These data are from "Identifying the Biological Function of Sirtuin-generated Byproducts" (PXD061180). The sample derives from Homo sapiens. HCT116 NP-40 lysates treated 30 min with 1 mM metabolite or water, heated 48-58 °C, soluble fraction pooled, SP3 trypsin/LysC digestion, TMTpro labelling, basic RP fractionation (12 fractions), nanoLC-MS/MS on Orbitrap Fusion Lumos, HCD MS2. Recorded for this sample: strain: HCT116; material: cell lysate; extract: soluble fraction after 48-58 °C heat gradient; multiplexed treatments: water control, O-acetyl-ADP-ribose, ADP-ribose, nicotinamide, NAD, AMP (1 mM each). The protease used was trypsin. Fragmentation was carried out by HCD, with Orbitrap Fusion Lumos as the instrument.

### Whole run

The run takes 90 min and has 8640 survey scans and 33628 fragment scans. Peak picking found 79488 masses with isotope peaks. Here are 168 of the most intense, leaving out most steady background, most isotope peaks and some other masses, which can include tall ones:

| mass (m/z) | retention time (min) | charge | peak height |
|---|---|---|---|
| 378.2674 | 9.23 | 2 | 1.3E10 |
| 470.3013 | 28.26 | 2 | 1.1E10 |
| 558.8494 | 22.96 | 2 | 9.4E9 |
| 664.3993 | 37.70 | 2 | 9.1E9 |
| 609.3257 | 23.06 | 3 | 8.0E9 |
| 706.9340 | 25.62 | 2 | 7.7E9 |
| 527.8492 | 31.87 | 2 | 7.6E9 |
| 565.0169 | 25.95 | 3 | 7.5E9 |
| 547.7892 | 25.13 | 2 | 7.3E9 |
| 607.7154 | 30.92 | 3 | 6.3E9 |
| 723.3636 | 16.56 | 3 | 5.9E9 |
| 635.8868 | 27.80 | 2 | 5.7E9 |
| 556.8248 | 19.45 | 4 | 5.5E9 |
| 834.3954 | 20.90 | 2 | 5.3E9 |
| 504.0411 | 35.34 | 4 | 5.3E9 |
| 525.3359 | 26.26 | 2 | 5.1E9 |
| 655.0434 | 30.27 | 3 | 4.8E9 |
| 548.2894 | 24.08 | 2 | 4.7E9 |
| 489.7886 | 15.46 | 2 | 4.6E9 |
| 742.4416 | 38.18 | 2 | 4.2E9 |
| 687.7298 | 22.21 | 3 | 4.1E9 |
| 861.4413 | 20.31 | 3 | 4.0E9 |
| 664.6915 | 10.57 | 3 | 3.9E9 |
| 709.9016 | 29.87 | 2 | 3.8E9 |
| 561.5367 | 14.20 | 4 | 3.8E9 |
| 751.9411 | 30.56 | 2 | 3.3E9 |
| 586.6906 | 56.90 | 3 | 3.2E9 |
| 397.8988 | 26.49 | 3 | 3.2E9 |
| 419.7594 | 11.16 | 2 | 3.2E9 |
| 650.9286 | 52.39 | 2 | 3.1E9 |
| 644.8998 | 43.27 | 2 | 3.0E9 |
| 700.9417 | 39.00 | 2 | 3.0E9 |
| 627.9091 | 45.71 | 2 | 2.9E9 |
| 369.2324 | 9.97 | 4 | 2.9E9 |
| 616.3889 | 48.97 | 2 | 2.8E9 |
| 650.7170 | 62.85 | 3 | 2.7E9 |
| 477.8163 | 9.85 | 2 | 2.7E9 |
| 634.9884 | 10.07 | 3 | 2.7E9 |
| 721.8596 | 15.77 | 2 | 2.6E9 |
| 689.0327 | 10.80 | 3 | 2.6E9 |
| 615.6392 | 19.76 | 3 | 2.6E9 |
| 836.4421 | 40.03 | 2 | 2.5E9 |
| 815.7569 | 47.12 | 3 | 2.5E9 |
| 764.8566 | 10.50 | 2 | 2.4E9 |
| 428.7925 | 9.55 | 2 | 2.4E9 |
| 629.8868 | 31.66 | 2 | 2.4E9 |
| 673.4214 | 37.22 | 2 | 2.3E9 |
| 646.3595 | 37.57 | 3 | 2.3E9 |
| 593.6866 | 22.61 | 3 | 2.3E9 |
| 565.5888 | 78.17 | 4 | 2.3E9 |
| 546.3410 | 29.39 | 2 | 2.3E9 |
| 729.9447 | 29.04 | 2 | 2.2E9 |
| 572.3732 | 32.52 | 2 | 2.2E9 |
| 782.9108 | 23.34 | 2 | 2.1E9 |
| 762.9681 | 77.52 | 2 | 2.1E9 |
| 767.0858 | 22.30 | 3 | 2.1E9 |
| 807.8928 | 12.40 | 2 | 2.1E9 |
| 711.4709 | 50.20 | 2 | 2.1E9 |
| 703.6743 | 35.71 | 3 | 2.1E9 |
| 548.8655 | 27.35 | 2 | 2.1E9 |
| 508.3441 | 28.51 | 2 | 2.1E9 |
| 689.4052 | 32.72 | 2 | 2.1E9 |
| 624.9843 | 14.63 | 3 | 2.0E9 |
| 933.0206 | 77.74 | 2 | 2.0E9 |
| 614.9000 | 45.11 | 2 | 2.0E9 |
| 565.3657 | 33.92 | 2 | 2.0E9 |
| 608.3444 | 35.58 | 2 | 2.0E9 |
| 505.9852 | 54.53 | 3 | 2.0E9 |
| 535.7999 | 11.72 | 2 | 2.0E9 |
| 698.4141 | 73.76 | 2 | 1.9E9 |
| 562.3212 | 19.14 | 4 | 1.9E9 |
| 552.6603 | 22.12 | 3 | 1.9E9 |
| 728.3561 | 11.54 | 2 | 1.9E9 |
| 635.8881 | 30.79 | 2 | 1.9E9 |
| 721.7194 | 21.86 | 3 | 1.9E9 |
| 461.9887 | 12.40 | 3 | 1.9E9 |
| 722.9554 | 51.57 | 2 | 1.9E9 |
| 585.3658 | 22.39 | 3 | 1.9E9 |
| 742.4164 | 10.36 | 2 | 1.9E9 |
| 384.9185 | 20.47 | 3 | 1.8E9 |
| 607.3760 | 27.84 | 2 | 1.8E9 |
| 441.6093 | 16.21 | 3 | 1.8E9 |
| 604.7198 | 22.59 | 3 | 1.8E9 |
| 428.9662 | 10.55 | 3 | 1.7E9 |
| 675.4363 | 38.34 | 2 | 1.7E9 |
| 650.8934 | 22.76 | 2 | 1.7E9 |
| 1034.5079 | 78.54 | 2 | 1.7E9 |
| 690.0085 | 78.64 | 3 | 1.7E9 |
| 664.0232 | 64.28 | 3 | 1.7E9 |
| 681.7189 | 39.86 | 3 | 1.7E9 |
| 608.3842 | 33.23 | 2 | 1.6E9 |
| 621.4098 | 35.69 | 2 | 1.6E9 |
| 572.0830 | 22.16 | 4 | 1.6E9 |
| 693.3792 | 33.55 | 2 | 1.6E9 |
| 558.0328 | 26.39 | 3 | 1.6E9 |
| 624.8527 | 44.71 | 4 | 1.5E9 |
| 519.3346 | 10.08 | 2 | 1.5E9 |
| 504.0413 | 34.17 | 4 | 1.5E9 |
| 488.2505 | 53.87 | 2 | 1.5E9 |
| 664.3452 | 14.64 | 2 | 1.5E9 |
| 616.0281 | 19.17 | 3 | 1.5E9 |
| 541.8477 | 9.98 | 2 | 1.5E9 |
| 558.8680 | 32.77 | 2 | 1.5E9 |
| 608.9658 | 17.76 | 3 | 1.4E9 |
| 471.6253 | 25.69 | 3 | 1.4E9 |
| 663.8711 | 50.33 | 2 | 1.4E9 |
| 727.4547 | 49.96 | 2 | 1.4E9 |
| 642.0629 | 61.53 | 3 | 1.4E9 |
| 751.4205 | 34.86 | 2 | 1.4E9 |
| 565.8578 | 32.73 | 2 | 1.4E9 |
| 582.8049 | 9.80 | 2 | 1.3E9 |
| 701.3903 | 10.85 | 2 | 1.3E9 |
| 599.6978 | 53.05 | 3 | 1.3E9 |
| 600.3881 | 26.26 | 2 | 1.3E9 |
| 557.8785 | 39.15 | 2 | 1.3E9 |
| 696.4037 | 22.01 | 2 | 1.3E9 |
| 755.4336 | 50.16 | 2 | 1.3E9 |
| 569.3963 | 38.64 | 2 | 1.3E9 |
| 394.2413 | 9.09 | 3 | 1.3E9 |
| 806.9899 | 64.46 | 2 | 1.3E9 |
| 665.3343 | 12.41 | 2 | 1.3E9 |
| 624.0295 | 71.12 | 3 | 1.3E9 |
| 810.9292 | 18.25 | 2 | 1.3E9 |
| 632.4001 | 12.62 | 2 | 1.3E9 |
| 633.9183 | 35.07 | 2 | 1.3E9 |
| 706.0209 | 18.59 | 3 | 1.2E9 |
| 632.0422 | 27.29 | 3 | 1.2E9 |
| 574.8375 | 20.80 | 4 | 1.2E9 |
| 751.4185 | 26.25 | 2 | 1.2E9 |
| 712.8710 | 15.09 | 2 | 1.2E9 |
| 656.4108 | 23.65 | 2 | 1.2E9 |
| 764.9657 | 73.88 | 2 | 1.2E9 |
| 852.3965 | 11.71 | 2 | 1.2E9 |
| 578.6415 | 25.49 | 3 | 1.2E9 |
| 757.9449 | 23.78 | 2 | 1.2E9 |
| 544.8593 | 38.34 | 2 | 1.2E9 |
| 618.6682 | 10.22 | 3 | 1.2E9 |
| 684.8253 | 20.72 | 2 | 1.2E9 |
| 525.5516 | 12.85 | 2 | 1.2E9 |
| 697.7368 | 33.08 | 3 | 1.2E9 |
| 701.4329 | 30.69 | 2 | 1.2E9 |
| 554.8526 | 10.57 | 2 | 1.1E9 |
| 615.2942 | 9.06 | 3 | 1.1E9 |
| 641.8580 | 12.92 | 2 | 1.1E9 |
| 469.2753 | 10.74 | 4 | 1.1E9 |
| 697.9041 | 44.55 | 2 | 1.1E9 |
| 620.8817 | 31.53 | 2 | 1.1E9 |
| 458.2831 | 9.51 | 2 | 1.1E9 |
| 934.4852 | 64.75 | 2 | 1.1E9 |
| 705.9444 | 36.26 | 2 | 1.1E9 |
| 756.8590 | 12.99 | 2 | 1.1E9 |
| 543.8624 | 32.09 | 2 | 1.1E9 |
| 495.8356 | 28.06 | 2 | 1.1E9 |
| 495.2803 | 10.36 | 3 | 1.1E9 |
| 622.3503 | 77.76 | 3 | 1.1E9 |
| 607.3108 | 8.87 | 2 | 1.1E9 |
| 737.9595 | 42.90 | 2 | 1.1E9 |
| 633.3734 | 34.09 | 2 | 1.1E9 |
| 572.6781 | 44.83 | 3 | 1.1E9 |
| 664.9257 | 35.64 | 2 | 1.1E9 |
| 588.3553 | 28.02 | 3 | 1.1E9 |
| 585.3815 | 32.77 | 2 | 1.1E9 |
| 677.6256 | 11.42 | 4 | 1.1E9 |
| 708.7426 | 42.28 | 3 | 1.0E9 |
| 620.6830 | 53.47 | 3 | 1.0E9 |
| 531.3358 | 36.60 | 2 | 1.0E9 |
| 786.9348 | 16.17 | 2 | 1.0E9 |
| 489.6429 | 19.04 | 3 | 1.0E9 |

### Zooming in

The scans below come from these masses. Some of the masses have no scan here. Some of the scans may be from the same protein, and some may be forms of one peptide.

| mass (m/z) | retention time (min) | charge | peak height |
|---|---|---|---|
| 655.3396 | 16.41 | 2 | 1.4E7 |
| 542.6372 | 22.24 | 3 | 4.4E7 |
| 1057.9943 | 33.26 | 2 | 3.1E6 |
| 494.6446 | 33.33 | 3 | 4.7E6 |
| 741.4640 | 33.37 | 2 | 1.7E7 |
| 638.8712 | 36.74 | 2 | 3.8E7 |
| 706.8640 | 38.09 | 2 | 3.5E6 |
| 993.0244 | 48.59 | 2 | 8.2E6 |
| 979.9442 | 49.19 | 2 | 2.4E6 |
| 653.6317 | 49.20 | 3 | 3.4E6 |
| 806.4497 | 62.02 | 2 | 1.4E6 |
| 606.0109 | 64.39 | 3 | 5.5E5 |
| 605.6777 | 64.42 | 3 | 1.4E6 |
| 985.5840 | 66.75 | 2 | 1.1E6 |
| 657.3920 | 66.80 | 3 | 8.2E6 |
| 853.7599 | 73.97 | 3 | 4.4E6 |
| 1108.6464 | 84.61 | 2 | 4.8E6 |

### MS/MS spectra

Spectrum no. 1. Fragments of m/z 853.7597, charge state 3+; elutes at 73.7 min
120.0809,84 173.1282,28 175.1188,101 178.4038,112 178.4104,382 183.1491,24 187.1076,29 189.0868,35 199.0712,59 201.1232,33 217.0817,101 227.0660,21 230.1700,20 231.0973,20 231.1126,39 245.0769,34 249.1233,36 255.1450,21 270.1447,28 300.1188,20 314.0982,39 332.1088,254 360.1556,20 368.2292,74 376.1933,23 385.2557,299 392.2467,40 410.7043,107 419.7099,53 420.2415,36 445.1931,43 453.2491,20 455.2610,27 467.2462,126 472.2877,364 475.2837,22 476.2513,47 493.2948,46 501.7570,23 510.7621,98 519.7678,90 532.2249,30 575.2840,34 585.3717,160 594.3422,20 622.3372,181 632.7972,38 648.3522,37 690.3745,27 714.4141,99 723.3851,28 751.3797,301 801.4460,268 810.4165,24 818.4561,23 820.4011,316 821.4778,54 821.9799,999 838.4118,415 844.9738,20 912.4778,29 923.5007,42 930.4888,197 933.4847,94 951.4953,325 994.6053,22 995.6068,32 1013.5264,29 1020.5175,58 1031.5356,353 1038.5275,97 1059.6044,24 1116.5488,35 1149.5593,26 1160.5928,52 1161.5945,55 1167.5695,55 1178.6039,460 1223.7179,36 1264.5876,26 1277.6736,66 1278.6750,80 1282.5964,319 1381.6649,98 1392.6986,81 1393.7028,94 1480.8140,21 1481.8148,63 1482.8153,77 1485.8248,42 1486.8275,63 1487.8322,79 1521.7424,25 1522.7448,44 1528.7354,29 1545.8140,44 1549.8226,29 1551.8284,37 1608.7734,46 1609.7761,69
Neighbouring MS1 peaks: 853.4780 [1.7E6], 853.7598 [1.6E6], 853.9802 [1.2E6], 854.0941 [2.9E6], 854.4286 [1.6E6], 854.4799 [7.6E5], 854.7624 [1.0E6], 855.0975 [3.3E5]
Proposed peptide: (tmtpro)-STEESLSEDVFTESELSPIR - 0.99
Source protein: Oxidation resistance protein 1 (OXR1, Q8N573)
Explained peaks: {"immonium F": 120.0809, "internal SL-CO": 173.1282, "y1": 175.1188, "internal ES-CO": 189.0868, "internal ES-H2O": 199.0712, "internal SL": 201.1232, "internal ES": 217.0817, "internal ED-H2O": 227.0660, "internal TE": 231.0973, "internal FT-H2O": 231.1126, "internal ED": 245.0769, "internal FT": 249.1233, "internal SED-H2O": 314.0982, "internal SED": 332.1088, "y3-NH3": 368.2292, "y3": 385.2557, "b1": 392.2467, "internal LSED": 445.1931, "y4-NH3": 455.2610, "y4": 472.2877, "b2-H2O": 475.2837, "b2": 493.2948, "y5": 585.3717, "a3": 594.3422, "b3": 622.3372, "y6": 714.4141, "a4": 723.3851, "b4": 751.3797, "y7": 801.4460, "a5": 810.4165, "b5-H2O": 820.4011, "b5": 838.4118, "y8-H2O": 912.4778, "a6": 923.5007, "y8": 930.4888, "b6-H2O": 933.4847, "b6": 951.4953, "y9-H2O": 1013.5264, "b7-H2O": 1020.5175, "y9": 1031.5356, "b7": 1038.5275, "b8-H2O": 1149.5593, "y10-H2O": 1160.5928, "y10-H2O iso1": 1161.5945, "b8": 1167.5695, "y10": 1178.6039, "b9-H2O": 1264.5876, "y11": 1277.6736, "y11 iso1": 1278.6750, "b9": 1282.5964, "b10": 1381.6649, "y12": 1392.6986, "y12 iso1": 1393.7028, "y13": 1521.7424, "y13 iso1": 1522.7448, "b11": 1528.7354, "y14": 1608.7734, "y14 iso1": 1609.7761}

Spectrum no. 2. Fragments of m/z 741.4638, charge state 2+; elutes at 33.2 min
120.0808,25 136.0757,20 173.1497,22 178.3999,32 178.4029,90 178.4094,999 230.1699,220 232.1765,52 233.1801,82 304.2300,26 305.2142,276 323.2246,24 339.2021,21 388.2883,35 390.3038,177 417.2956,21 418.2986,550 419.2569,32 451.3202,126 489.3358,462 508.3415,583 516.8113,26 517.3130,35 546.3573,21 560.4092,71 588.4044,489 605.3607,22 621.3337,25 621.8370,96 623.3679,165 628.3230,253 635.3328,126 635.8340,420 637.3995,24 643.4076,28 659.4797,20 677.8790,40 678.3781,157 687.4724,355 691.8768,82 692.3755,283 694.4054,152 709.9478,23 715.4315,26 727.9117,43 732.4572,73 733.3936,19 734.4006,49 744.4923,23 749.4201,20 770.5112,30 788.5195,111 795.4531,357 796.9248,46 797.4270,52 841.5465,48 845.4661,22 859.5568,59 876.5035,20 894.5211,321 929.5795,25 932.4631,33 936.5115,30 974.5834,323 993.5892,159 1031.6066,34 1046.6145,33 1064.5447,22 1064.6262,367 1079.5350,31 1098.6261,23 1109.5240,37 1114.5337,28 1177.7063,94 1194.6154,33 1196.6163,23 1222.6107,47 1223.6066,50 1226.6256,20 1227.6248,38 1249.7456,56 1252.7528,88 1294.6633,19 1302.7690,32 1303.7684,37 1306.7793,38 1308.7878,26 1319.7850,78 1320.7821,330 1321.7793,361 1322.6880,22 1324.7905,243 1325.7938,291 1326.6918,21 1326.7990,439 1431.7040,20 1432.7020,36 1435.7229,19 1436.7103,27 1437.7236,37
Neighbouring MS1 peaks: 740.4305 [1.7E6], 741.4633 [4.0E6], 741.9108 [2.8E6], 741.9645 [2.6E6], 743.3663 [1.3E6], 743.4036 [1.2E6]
Proposed peptide: (tmtpro)-IAVVTADGK(tmtpro) - 0.99
Source protein: Ribosome-recycling factor, mitochondrial (MRRF, Q96E11)
Explained peaks: {"tag ion": 305.2142, "a1": 390.3038, "b1": 418.2986, "y1": 451.3202, "b2": 489.3358, "y2": 508.3415, "a3": 560.4092, "b3": 588.4044, "y3-H2O": 605.3607, "y3": 623.3679, "a4": 659.4797, "b4": 687.4724, "y4": 694.4054, "prec-H2O++": 732.4572, "b5-H2O": 770.5112, "b5": 788.5195, "y5": 795.4531, "b6-H2O": 841.5465, "b6": 859.5568, "y6-H2O": 876.5035, "y6": 894.5211, "b7": 974.5834, "y7": 993.5892, "b8": 1031.6066, "y8-H2O": 1046.6145, "y8": 1064.6262}

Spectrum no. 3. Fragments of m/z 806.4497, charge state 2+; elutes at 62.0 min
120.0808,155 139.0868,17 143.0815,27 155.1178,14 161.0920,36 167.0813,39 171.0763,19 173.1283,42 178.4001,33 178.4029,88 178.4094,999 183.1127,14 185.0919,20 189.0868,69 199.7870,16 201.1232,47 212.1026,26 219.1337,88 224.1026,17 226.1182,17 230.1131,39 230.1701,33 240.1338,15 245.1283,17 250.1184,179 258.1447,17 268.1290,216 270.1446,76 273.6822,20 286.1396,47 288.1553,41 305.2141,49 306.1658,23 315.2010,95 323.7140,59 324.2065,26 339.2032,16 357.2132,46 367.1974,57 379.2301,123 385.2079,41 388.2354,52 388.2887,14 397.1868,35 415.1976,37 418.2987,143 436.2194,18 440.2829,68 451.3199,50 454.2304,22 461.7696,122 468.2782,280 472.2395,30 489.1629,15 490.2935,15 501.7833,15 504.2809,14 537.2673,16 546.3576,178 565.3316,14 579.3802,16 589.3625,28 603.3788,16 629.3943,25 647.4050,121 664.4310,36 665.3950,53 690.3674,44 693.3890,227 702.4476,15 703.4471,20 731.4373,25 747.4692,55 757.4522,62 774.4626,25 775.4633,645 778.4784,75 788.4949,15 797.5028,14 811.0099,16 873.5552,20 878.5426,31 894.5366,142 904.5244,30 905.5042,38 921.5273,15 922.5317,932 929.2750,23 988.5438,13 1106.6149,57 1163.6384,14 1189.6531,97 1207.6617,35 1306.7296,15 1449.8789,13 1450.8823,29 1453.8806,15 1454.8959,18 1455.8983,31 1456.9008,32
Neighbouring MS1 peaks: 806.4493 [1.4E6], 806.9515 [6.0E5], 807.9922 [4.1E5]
Proposed peptide: (tmtpro)-LQTQFPSTVSTV - 0.99
Source protein: Cytoplasmic tRNA 2-thiolation protein 2 (CTU2, Q2VPK5)
Explained peaks: {"immonium F": 120.0808, "y2-H2O": 201.1232, "y2": 219.1337, "internal PST-H2O": 268.1290, "internal PST": 286.1396, "y3-H2O": 288.1553, "tag ion": 305.2141, "y3": 306.1658, "internal PSTV": 385.2079, "b1": 418.2987, "internal PSTVS": 472.2395, "b2": 546.3576, "b3-H2O": 629.3943, "b3": 647.4050, "y7": 690.3674, "a4": 747.4692, "b4-H2O": 757.4522, "b4": 775.4633, "a5": 894.5366, "b5-H2O": 904.5244, "b5-NH3": 905.5042, "b5": 922.5317, "b7": 1106.6149, "b8-H2O": 1189.6531, "b8": 1207.6617, "b9": 1306.7296}

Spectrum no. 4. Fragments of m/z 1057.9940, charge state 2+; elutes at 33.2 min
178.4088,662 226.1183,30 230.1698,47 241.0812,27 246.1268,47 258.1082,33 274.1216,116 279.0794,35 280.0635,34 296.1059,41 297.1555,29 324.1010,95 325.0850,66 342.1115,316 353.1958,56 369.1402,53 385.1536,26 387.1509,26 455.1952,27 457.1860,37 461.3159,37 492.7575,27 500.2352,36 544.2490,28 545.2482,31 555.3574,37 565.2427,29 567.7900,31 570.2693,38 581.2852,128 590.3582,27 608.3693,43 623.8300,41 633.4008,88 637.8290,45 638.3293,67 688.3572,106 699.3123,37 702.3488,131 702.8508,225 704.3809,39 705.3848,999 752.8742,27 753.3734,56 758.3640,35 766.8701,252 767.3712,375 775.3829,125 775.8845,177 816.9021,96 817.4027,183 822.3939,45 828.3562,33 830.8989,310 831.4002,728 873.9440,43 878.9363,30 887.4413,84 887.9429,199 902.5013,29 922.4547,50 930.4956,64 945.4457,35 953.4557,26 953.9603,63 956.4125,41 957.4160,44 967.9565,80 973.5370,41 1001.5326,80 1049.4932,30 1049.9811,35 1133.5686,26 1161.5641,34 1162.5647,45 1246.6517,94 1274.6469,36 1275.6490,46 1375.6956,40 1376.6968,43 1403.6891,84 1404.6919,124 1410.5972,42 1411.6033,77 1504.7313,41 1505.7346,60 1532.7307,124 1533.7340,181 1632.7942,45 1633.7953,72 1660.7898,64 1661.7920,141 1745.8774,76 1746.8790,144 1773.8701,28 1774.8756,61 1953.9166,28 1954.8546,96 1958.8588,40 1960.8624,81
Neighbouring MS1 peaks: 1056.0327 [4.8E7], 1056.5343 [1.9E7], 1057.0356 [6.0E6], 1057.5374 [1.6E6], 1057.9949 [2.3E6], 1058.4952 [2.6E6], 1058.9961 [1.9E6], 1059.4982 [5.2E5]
Proposed peptide: (tmtpro)-REDPQAC(cam)IEEQLC(cam)Y - 0.99
Source protein: Cytoplasmic tRNA 2-thiolation protein 2 (CTU2, Q2VPK5)
Explained peaks: {"internal PQA": 297.1555, "y2-H2O": 324.1010, "y2": 342.1115, "internal EEQ-H2O": 369.1402, "internal EEQ": 387.1509, "y3": 455.1952, "internal PQAC(cam)": 457.1860, "b1": 461.3159, "internal IEEQ": 500.2352, "y4-H2O": 565.2427, "internal PQAC(cam)I": 570.2693, "b7++": 581.2852, "b2": 590.3582, "b8++": 637.8290, "b8++ iso1": 638.3293, "b3-NH3": 688.3572, "internal PQAC(cam)IE": 699.3123, "b9++": 702.3488, "b3": 705.3848, "b10-NH3++": 758.3640, "b10++": 766.8701, "b10++ iso1": 767.3712, "b11++": 830.8989, "b12++": 887.4413, "a5": 902.5013, "b5": 930.4956, "a6": 973.5370, "b6": 1001.5326, "a7": 1133.5686, "b7": 1161.5641, "b7 iso1": 1162.5647, "a8": 1246.6517, "b8": 1274.6469, "b8 iso1": 1275.6490, "a9": 1375.6956, "a9 iso1": 1376.6968, "b9": 1403.6891, "b9 iso1": 1404.6919, "y11": 1410.5972, "a10": 1504.7313, "a10 iso1": 1505.7346, "b10": 1532.7307, "b10 iso1": 1533.7340, "a11": 1632.7942, "a11 iso1": 1633.7953, "b11": 1660.7898, "a12": 1745.8774, "a12 iso1": 1746.8790, "b12": 1773.8701}

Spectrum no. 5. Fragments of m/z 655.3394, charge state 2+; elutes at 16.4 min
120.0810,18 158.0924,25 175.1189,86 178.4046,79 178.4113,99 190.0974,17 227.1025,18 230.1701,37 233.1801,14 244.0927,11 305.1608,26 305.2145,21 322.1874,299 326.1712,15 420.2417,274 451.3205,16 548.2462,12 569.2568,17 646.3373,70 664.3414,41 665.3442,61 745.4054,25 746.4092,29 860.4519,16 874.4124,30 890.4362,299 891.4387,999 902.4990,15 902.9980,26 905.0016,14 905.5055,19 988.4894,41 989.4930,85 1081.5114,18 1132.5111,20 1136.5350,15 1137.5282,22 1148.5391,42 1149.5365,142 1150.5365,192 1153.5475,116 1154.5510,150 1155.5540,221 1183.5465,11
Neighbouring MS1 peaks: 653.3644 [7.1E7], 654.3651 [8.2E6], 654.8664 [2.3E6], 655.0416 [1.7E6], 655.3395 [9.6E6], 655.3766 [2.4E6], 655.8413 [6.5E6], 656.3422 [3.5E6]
Proposed peptide: (tmtpro)-DPEVNEFR - 0.40; (tmtpro)-DPEVQDFR - 0.30
Another sequence also explains some of the peaks.
Explained peaks (top candidate): {"immonium F": 120.0810, "y1-NH3": 158.0924, "y1": 175.1189, "y2-NH3": 305.1608, "tag ion": 305.2145, "y2": 322.1874, "internal PEV": 326.1712, "b1": 420.2417, "y4-NH3": 548.2462, "internal PEVNE": 569.2568, "b3": 646.3373, "y5": 664.3414, "b4": 745.4054, "y7": 890.4362, "b6": 988.4894}

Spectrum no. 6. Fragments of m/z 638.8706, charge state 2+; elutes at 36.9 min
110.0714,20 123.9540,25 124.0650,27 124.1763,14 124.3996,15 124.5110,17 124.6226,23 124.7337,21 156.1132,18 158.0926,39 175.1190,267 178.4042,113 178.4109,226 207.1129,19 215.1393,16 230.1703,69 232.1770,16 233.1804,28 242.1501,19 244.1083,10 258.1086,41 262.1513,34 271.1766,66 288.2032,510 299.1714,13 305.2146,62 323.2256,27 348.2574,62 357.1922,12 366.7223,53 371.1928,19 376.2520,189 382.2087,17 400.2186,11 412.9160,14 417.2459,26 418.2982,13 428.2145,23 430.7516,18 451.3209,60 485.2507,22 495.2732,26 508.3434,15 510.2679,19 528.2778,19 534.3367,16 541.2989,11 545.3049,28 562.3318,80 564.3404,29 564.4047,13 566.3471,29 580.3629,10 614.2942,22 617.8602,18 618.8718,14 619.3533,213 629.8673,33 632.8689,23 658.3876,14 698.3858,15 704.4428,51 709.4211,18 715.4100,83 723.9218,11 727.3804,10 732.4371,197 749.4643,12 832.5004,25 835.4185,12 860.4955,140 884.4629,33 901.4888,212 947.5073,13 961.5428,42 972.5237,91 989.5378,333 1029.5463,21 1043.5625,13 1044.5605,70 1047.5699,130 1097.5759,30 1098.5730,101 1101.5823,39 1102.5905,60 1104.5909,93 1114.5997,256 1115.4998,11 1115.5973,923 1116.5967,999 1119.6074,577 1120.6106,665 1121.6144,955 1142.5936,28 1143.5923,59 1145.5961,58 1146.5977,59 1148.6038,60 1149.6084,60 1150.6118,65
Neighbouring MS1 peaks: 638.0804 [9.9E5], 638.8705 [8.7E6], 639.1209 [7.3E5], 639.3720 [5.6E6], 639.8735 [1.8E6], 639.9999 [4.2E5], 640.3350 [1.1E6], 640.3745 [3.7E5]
Proposed peptide: (tmtpro)-AWGLQEIR - 0.99
Source protein: Cytoplasmic tRNA 2-thiolation protein 2 (CTU2, Q2VPK5)
Explained peaks: {"y1-NH3": 158.0926, "y1": 175.1190, "y2-NH3": 271.1766, "y2": 288.2032, "internal GLQ": 299.1714, "tag ion": 305.2146, "a1": 348.2574, "internal WGL": 357.1922, "internal LQE": 371.1928, "b1": 376.2520, "y3-NH3": 400.2186, "y3": 417.2459, "internal GLQE": 428.2145, "internal WGLQ": 485.2507, "y4-NH3": 528.2778, "a2": 534.3367, "y4": 545.3049, "b2": 562.3318, "b3": 619.3533, "prec-H2O++": 629.8673, "y5": 658.3876, "y6-NH3": 698.3858, "a4": 704.4428, "y6": 715.4100, "b4": 732.4371, "a5": 832.5004, "b5": 860.4955, "y7-NH3": 884.4629, "y7": 901.4888, "a6": 961.5428, "b6": 989.5378}

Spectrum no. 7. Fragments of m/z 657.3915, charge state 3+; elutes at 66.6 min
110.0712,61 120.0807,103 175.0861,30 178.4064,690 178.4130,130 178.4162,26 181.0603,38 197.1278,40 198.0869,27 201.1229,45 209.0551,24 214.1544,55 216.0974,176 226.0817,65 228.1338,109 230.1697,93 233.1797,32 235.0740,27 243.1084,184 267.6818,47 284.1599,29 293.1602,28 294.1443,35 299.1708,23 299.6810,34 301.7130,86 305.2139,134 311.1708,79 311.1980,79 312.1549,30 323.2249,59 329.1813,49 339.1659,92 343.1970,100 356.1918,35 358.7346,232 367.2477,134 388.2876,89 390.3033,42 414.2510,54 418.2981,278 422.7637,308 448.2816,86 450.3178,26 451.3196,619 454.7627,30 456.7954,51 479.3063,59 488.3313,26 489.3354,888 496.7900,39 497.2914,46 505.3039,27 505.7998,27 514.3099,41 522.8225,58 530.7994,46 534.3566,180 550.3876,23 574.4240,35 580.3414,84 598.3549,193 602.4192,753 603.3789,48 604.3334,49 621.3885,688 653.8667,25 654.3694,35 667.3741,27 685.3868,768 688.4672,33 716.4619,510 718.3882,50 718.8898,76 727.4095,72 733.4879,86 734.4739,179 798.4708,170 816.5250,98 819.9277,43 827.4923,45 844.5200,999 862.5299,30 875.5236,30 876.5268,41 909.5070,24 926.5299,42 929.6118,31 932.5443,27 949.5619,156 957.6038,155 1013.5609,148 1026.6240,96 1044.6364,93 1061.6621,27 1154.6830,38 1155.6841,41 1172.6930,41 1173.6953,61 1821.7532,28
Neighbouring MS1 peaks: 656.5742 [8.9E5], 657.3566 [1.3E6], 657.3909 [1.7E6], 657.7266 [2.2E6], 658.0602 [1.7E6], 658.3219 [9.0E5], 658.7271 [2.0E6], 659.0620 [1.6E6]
Proposed peptide: (tmtpro)-LALNQISQISM(ox)K(tmtpro) - 0.99
Source protein: Ribosome-recycling factor, mitochondrial (MRRF, Q96E11)
Explained peaks: {"internal SQ-H2O": 198.0869, "internal IS": 201.1229, "internal SQ": 216.0974, "internal LN": 228.1338, "internal SM(ox)": 235.0740, "internal NQ": 243.1084, "y2-CH4SO++": 267.6818, "internal ALN": 299.1708, "y2++": 299.6810, "tag ion": 305.2139, "internal QIS-H2O": 311.1708, "y3-CH4SO++": 311.1980, "internal QIS": 329.1813, "y3++": 343.1970, "internal LNQ": 356.1918, "a1": 390.3033, "b1": 418.2981, "y1": 451.3196, "y5-H2O++": 454.7627, "b2": 489.3354, "y2-CH4SO": 534.3566, "a3": 574.4240, "y2-H2O": 580.3414, "y2": 598.3549, "b3": 602.4192, "y3-CH4SO": 621.3885, "y3-H2O": 667.3741, "y3": 685.3868, "a4": 688.4672, "b4": 716.4619, "y4-CH4SO": 734.4739, "y4": 798.4708, "a5": 816.5250, "b5-NH3": 827.4923, "b5": 844.5200, "y5-CH4SO": 862.5299, "y5-NH3": 909.5070, "y5": 926.5299, "a6": 929.6118, "y6-CH4SO": 949.5619, "b6": 957.6038, "y6": 1013.5609, "b7-H2O": 1026.6240, "b7": 1044.6364, "b8-H2O": 1154.6830, "b8-H2O iso1": 1155.6841, "b8": 1172.6930}

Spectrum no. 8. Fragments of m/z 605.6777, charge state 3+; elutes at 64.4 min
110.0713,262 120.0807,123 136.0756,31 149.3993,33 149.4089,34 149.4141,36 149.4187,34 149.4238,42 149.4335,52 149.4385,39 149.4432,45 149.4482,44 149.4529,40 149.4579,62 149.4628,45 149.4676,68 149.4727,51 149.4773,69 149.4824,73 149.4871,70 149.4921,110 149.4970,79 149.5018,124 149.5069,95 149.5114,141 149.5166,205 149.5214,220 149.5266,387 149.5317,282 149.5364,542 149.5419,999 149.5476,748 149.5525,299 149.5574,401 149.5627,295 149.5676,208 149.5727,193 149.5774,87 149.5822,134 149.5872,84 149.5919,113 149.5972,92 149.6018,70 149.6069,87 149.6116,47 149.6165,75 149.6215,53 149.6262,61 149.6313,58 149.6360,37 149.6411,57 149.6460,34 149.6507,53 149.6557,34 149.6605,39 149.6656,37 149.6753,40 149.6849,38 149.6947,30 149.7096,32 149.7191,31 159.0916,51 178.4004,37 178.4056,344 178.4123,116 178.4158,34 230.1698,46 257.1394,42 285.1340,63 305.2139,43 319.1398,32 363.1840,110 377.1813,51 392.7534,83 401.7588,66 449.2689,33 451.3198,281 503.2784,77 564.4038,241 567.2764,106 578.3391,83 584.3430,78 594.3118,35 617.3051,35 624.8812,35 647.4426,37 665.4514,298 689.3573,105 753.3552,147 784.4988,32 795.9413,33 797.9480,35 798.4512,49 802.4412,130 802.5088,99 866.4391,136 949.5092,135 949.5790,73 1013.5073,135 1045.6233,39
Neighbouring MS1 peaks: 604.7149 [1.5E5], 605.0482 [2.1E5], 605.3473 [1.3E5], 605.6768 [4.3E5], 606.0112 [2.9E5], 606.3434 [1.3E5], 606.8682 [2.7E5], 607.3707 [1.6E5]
Proposed peptide: (tmtpro)-M(ox)DWIFHTIK(tmtpro) - 0.99
Source protein: Phosphatidylinositol 4,5-bisphosphate 3-kinase catalytic subunit alpha isoform (PIK3CA, P42336)
Explained peaks: {"immonium H": 110.0713, "immonium F": 120.0807, "immonium W": 159.0916, "tag ion": 305.2139, "y4-H2O++": 392.7534, "y4++": 401.7588, "y1": 451.3198, "b2-CH4SO": 503.2784, "y2": 564.4038, "b2": 567.2764, "prec-CH4SO+++": 584.3430, "b7-H2O++": 617.3051, "y3-H2O": 647.4426, "y3": 665.4514, "b3-CH4SO": 689.3573, "b3": 753.3552, "y4-H2O": 784.4988, "b4-CH4SO": 802.4412, "y4": 802.5088, "b4": 866.4391, "b5-CH4SO": 949.5092, "y5": 949.5790, "b5": 1013.5073}

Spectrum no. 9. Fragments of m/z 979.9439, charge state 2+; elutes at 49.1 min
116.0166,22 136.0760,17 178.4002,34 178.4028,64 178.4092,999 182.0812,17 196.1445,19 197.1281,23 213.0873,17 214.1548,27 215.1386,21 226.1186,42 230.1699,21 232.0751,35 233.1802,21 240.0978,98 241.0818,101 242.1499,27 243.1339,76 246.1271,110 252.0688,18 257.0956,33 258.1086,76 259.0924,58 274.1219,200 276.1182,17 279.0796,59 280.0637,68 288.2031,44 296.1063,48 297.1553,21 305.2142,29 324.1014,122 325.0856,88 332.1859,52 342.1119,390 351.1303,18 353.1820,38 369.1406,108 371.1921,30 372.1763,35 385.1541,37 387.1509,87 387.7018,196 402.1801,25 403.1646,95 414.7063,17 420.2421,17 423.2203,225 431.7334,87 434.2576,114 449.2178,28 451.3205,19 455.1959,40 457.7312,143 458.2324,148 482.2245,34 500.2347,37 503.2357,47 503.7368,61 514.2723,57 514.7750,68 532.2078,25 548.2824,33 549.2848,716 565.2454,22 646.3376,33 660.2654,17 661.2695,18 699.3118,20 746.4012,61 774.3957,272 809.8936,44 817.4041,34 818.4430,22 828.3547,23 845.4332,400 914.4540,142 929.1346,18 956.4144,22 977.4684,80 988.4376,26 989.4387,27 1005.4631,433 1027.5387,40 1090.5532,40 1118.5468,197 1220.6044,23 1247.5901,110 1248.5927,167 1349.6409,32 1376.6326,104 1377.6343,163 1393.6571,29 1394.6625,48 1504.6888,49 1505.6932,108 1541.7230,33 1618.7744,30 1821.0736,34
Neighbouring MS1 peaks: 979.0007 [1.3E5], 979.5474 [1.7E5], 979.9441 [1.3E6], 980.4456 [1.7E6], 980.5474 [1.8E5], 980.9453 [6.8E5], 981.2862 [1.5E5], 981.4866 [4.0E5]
Against scan 4, the neutral mass is about 156.10 Da lighter. The peaks in common include scan 4's y2 and y3. Shifted by that mass: that scan's b2 to 434.2576 (b1 here), b3 to 549.2848 (b2 here), b5 to 774.3957 (b4 here), b6 to 845.4332 (b5 here), b7 to 1005.4631 (b6 here).
Proposed peptide: (tmtpro)-EDPQAC(cam)IEEQLC(cam)Y - 0.99
Source protein: Cytoplasmic tRNA 2-thiolation protein 2 (CTU2, Q2VPK5)
Explained peaks: {"immonium Y": 136.0760, "y1": 182.0812, "internal PQA": 297.1553, "tag ion": 305.2142, "y2-H2O": 324.1014, "y2": 342.1119, "internal EQL-H2O": 353.1820, "internal EEQ-H2O": 369.1406, "internal EQL": 371.1921, "internal IEE": 372.1763, "internal C(cam)IE-H2O": 385.1541, "internal EEQ": 387.1509, "internal QLC(cam)": 402.1801, "internal C(cam)IE": 403.1646, "b1": 434.2576, "y3": 455.1959, "internal IEEQ": 500.2347, "internal C(cam)IEE": 532.2078, "b2": 549.2848, "y4-H2O": 565.2454, "b3": 646.3376, "internal PQAC(cam)IE": 699.3118, "a4": 746.4012, "b4": 774.3957, "b5": 845.4332, "a6": 977.4684, "b6-NH3": 988.4376, "b6-NH3 iso1": 989.4387, "b6": 1005.4631, "a7": 1090.5532, "b7": 1118.5468, "b8": 1247.5901, "b8 iso1": 1248.5927, "b9": 1376.6326, "b9 iso1": 1377.6343, "b10": 1504.6888}

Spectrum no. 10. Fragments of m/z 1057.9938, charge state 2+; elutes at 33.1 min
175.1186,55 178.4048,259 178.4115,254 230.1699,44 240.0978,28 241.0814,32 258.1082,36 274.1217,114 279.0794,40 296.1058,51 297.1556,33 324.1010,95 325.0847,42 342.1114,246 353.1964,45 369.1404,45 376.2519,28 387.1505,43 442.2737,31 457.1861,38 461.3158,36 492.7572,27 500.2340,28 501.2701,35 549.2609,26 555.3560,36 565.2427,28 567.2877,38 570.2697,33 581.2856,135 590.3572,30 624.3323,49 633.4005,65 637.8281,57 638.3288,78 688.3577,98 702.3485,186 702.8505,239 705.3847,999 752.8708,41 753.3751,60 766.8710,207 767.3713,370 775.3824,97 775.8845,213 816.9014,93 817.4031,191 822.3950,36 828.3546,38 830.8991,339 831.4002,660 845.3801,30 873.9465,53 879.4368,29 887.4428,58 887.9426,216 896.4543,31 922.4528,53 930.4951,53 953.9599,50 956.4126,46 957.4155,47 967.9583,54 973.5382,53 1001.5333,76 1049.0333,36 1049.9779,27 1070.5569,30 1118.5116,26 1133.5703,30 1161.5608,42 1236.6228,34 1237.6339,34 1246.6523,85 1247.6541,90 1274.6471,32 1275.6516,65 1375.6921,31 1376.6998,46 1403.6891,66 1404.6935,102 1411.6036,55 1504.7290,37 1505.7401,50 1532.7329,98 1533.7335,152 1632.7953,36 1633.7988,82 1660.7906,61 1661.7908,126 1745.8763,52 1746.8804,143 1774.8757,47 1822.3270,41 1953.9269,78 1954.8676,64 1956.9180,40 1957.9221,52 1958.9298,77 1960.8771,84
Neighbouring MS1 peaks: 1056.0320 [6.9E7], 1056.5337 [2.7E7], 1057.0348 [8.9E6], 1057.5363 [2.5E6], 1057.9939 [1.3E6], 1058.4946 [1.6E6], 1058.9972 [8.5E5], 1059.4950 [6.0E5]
The same precursor as scan 4 and at about the same time. Shared peaks include scan 4's b9, b9++, b10, b10++, b11, b11++, b12++ and y2.
Proposed peptide: (tmtpro)-REDPQAC(cam)IEEQLC(cam)Y - 0.99
Source protein: Cytoplasmic tRNA 2-thiolation protein 2 (CTU2, Q2VPK5)
Explained peaks: {"internal PQA": 297.1556, "y2-H2O": 324.1010, "y2": 342.1114, "internal EEQ-H2O": 369.1404, "internal EEQ": 387.1505, "internal PQAC(cam)": 457.1861, "b1": 461.3158, "internal IEEQ": 500.2340, "y4-H2O": 565.2427, "internal PQAC(cam)I": 570.2697, "b7++": 581.2856, "b2": 590.3572, "b8++": 637.8281, "b8++ iso1": 638.3288, "b3-NH3": 688.3577, "b9++": 702.3485, "b9++ iso1": 702.8505, "b3": 705.3847, "b10++": 766.8710, "b10++ iso1": 767.3713, "b11++": 830.8991, "b11++ iso1": 831.4002, "b12++": 887.4428, "b5": 930.4951, "a6": 973.5382, "b6": 1001.5333, "a7": 1133.5703, "b7": 1161.5608, "a8": 1246.6523, "a8 iso1": 1247.6541, "b8": 1274.6471, "a9": 1375.6921, "a9 iso1": 1376.6998, "b9": 1403.6891, "b9 iso1": 1404.6935, "a10": 1504.7290, "a10 iso1": 1505.7401, "b10": 1532.7329, "b10 iso1": 1533.7335, "a11": 1632.7953, "b11": 1660.7906}

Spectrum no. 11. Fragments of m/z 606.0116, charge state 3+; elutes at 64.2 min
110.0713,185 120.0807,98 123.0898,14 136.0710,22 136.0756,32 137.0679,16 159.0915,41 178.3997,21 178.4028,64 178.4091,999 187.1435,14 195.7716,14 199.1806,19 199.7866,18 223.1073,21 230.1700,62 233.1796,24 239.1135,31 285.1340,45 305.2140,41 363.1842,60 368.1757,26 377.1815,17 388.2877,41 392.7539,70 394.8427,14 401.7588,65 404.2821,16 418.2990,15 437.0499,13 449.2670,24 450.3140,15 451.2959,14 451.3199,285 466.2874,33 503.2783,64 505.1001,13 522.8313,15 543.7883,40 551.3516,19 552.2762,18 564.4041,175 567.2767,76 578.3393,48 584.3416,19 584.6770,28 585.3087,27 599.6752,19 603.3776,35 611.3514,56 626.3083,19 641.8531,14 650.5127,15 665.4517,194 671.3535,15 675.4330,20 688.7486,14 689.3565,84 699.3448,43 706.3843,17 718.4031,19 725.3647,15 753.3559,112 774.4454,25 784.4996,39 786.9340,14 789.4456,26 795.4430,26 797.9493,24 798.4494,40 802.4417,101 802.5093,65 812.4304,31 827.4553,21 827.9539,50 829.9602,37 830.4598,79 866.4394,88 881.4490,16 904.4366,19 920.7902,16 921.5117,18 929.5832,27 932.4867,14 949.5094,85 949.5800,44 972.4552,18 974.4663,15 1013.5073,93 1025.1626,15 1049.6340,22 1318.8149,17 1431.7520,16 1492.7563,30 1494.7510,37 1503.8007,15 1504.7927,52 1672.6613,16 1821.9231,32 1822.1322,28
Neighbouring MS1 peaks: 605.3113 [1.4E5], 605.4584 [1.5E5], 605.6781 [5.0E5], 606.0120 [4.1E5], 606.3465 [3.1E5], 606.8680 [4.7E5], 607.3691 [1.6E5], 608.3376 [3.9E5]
Proposed peptide: (tmtpro)-M(ox)DWIFHTIK(tmtpro) picked at isotope +1 - 0.99
Source protein: Phosphatidylinositol 4,5-bisphosphate 3-kinase catalytic subunit alpha isoform (PIK3CA, P42336)
Explained peaks: {"immonium H": 110.0713, "immonium F": 120.0807, "immonium W": 159.0915, "tag ion": 305.2140, "y4-H2O++": 392.7539, "y4++": 401.7588, "y1": 451.3199, "y5-H2O++": 466.2874, "b2-CH4SO": 503.2783, "y6-H2O++": 522.8313, "y2": 564.4041, "b2": 567.2767, "prec-CH4SO+++": 584.3416, "prec-CH4SO+++ iso1": 584.6770, "prec-H2O+++": 599.6752, "b7++": 626.3083, "y3": 665.4517, "b3-CH4SO": 689.3565, "a3": 725.3647, "b3": 753.3559, "y4-H2O": 784.4996, "b4-CH4SO": 802.4417, "y4": 802.5093, "b4": 866.4394, "b5-CH4SO": 949.5094, "y5": 949.5800, "b5": 1013.5073}

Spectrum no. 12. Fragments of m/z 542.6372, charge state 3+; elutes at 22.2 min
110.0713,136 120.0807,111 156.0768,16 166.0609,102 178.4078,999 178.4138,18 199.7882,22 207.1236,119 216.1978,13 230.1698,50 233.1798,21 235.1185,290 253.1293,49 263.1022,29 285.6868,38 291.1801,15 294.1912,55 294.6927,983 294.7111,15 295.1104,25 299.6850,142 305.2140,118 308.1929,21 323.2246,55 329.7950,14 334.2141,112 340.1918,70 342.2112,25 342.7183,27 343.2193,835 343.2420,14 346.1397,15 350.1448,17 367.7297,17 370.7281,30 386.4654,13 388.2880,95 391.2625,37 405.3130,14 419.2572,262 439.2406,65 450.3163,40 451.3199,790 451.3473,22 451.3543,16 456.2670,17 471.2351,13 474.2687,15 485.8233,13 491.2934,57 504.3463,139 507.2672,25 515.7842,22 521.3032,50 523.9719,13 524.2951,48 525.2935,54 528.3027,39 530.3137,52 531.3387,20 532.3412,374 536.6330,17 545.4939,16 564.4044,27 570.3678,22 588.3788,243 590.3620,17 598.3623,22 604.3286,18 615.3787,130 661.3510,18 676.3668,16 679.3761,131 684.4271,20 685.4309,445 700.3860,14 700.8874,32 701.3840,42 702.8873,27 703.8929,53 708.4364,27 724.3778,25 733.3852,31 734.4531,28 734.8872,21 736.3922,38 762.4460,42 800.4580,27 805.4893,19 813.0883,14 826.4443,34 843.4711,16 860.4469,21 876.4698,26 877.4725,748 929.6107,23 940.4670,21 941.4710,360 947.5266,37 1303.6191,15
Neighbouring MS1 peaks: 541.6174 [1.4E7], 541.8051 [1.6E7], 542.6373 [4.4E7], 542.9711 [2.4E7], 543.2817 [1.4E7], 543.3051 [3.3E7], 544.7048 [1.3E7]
Proposed peptide: (tmtpro)-NIM(ox)FDPHK(tmtpro) - 0.99
Source protein: Oxidation resistance protein 1 (OXR1, Q8N573) (or a close relative)
Explained peaks: {"immonium H": 110.0713, "immonium F": 120.0807, "internal PH-CO": 207.1236, "internal PH": 235.1185, "internal FD": 263.1022, "y2++": 294.6927, "internal M(ox)F": 295.1104, "tag ion": 305.2140, "y3++": 343.2193, "internal DPH": 350.1448, "a1": 391.2625, "b1": 419.2572, "y1": 451.3199, "y5++": 474.2687, "a2": 504.3463, "prec-CH4SO+++": 521.3032, "b2": 532.3412, "prec-H2O+++": 536.6330, "y2-H2O": 570.3678, "y2": 588.3788, "y7++": 604.3286, "b3-CH4SO": 615.3787, "b3": 679.3761, "y3": 685.4309, "b4-CH4SO": 762.4460, "y4": 800.4580, "b4": 826.4443, "b5-CH4SO": 877.4725, "b5": 941.4710, "y5": 947.5266}

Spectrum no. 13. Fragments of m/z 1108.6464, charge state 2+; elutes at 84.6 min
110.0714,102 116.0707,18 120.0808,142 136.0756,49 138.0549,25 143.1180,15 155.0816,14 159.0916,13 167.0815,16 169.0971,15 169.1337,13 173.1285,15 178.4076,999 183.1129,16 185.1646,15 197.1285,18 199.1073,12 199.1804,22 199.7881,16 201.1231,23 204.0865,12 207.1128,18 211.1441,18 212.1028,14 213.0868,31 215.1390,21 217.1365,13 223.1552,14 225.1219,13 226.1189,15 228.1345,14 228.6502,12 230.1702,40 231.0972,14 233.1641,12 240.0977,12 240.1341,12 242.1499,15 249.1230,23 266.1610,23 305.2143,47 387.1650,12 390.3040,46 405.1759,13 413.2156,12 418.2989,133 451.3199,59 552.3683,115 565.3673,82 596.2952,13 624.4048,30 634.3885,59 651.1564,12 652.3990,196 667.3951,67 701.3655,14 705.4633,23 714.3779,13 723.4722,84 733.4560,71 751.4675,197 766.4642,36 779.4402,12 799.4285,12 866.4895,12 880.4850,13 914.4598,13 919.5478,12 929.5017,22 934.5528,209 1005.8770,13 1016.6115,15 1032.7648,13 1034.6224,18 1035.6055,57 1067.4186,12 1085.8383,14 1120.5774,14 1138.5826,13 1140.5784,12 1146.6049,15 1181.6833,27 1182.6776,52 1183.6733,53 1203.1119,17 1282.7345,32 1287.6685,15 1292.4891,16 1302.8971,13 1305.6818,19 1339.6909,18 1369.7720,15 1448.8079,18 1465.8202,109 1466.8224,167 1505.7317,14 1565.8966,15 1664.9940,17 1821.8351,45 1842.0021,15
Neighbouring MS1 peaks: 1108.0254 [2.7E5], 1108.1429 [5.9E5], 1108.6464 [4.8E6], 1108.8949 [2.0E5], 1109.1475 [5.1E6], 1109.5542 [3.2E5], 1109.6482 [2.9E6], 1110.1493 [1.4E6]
Proposed peptide: (tmtpro)-LFSVPSVFTPAVDTK(tmtpro) - 0.99
Source protein: Cytoplasmic tRNA 2-thiolation protein 2 (CTU2, Q2VPK5)
Explained peaks: {"immonium F": 120.0808, "internal PA": 169.0971, "internal VP-CO": 169.1337, "internal VP": 197.1285, "internal TP": 199.1073, "internal FT": 249.1230, "tag ion": 305.2143, "a1": 390.3040, "b1": 418.2989, "y1": 451.3199, "y2": 552.3683, "b2": 565.3673, "a3": 624.4048, "b3-H2O": 634.3885, "b3": 652.3990, "y3": 667.3951, "a4": 723.4722, "b4-H2O": 733.4560, "b4": 751.4675, "y4": 766.4642, "y6": 934.5528, "b7-H2O": 1016.6115, "b7": 1034.6224, "y7": 1035.6055, "b8": 1181.6833, "y8": 1182.6776, "y8 iso1": 1183.6733, "b9": 1282.7345, "y11-NH3": 1448.8079, "y11": 1465.8202, "y11 iso1": 1466.8224}

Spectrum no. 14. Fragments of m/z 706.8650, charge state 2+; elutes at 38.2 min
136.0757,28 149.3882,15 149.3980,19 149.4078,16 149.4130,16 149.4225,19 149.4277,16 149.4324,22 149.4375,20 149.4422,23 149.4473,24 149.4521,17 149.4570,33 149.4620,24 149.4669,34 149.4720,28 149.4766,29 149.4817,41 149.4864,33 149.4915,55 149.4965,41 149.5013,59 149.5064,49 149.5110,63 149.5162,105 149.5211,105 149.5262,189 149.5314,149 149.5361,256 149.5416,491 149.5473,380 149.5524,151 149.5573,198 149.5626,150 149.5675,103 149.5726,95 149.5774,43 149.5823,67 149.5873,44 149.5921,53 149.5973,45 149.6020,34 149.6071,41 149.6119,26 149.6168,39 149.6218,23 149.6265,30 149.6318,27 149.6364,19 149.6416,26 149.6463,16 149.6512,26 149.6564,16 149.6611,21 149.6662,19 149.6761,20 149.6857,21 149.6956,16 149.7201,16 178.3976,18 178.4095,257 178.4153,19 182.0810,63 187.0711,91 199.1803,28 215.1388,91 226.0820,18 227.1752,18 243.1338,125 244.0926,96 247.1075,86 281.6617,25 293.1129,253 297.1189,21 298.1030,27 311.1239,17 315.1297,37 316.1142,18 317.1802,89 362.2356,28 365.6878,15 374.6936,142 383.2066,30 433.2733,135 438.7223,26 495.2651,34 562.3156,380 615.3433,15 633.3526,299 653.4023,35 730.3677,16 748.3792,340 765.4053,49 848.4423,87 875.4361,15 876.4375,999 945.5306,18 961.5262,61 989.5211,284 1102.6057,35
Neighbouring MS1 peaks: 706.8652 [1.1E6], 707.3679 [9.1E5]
Proposed peptide: (tmtpro)-GAEADQIIEY - 0.99
Source protein: Aminoacyl tRNA synthase complex-interacting multifunctional protein 1 (AIMP1, Q12904)
Explained peaks: {"immonium Y": 136.0757, "y1": 182.0810, "y2-H2O": 293.1129, "internal EAD-H2O": 298.1030, "y2": 311.1239, "internal ADQ": 315.1297, "internal EAD": 316.1142, "b1": 362.2356, "b2": 433.2733, "b3": 562.3156, "b4-H2O": 615.3433, "b4": 633.3526, "b5-H2O": 730.3677, "b5": 748.3792, "a6": 848.4423, "b6": 876.4375, "a7": 961.5262, "b7": 989.5211, "b8": 1102.6057}

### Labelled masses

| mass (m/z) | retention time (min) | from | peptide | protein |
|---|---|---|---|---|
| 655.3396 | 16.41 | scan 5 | (tmtpro)-DPEVNEFR (only a guess) | - |
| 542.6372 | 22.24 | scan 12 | (tmtpro)-NIM(ox)FDPHK(tmtpro) | OXR1 (or a close relative) |
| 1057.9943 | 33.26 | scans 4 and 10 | (tmtpro)-REDPQAC(cam)IEEQLC(cam)Y | CTU2 |
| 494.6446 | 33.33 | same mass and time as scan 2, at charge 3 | (tmtpro)-IAVVTADGK(tmtpro) | MRRF |
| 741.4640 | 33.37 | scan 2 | (tmtpro)-IAVVTADGK(tmtpro) | MRRF |
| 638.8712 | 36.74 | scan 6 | (tmtpro)-AWGLQEIR | CTU2 |
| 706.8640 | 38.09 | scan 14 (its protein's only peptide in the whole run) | (tmtpro)-GAEADQIIEY | AIMP1 (rests on one peptide) |
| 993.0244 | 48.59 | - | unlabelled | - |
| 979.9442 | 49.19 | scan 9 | (tmtpro)-EDPQAC(cam)IEEQLC(cam)Y | CTU2 |
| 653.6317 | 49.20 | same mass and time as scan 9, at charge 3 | (tmtpro)-EDPQAC(cam)IEEQLC(cam)Y | CTU2 |
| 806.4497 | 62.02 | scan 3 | (tmtpro)-LQTQFPSTVSTV | CTU2 |
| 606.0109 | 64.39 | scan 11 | (tmtpro)-M(ox)DWIFHTIK(tmtpro) picked at isotope +1 | PIK3CA |
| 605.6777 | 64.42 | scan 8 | (tmtpro)-M(ox)DWIFHTIK(tmtpro) | PIK3CA |
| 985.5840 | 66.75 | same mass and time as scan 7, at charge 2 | (tmtpro)-LALNQISQISM(ox)K(tmtpro) | MRRF |
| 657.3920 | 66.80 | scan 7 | (tmtpro)-LALNQISQISM(ox)K(tmtpro) | MRRF |
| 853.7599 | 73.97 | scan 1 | (tmtpro)-STEESLSEDVFTESELSPIR | OXR1 |
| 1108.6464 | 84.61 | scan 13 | (tmtpro)-LFSVPSVFTPAVDTK(tmtpro) | CTU2 |

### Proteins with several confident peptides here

- Scans 1 and 12: 2 peptides of Oxidation resistance protein 1 (OXR1, Q8N573). These scans cover residues 239-246 and 330-349 of its 874 residues. 1 of the peptides could also come from a close relative.
- Scans 2 and 7: 2 peptides of Ribosome-recycling factor, mitochondrial (MRRF, Q96E11). These scans cover residues 119-139 of its 262 residues.
- Scans 3, 4, 6, 9, 10 and 13: 5 peptides of Cytoplasmic tRNA 2-thiolation protein 2 (CTU2, Q2VPK5). These scans cover residues 321-335, 353-364, 451-464 and 494-501 of its 515 residues.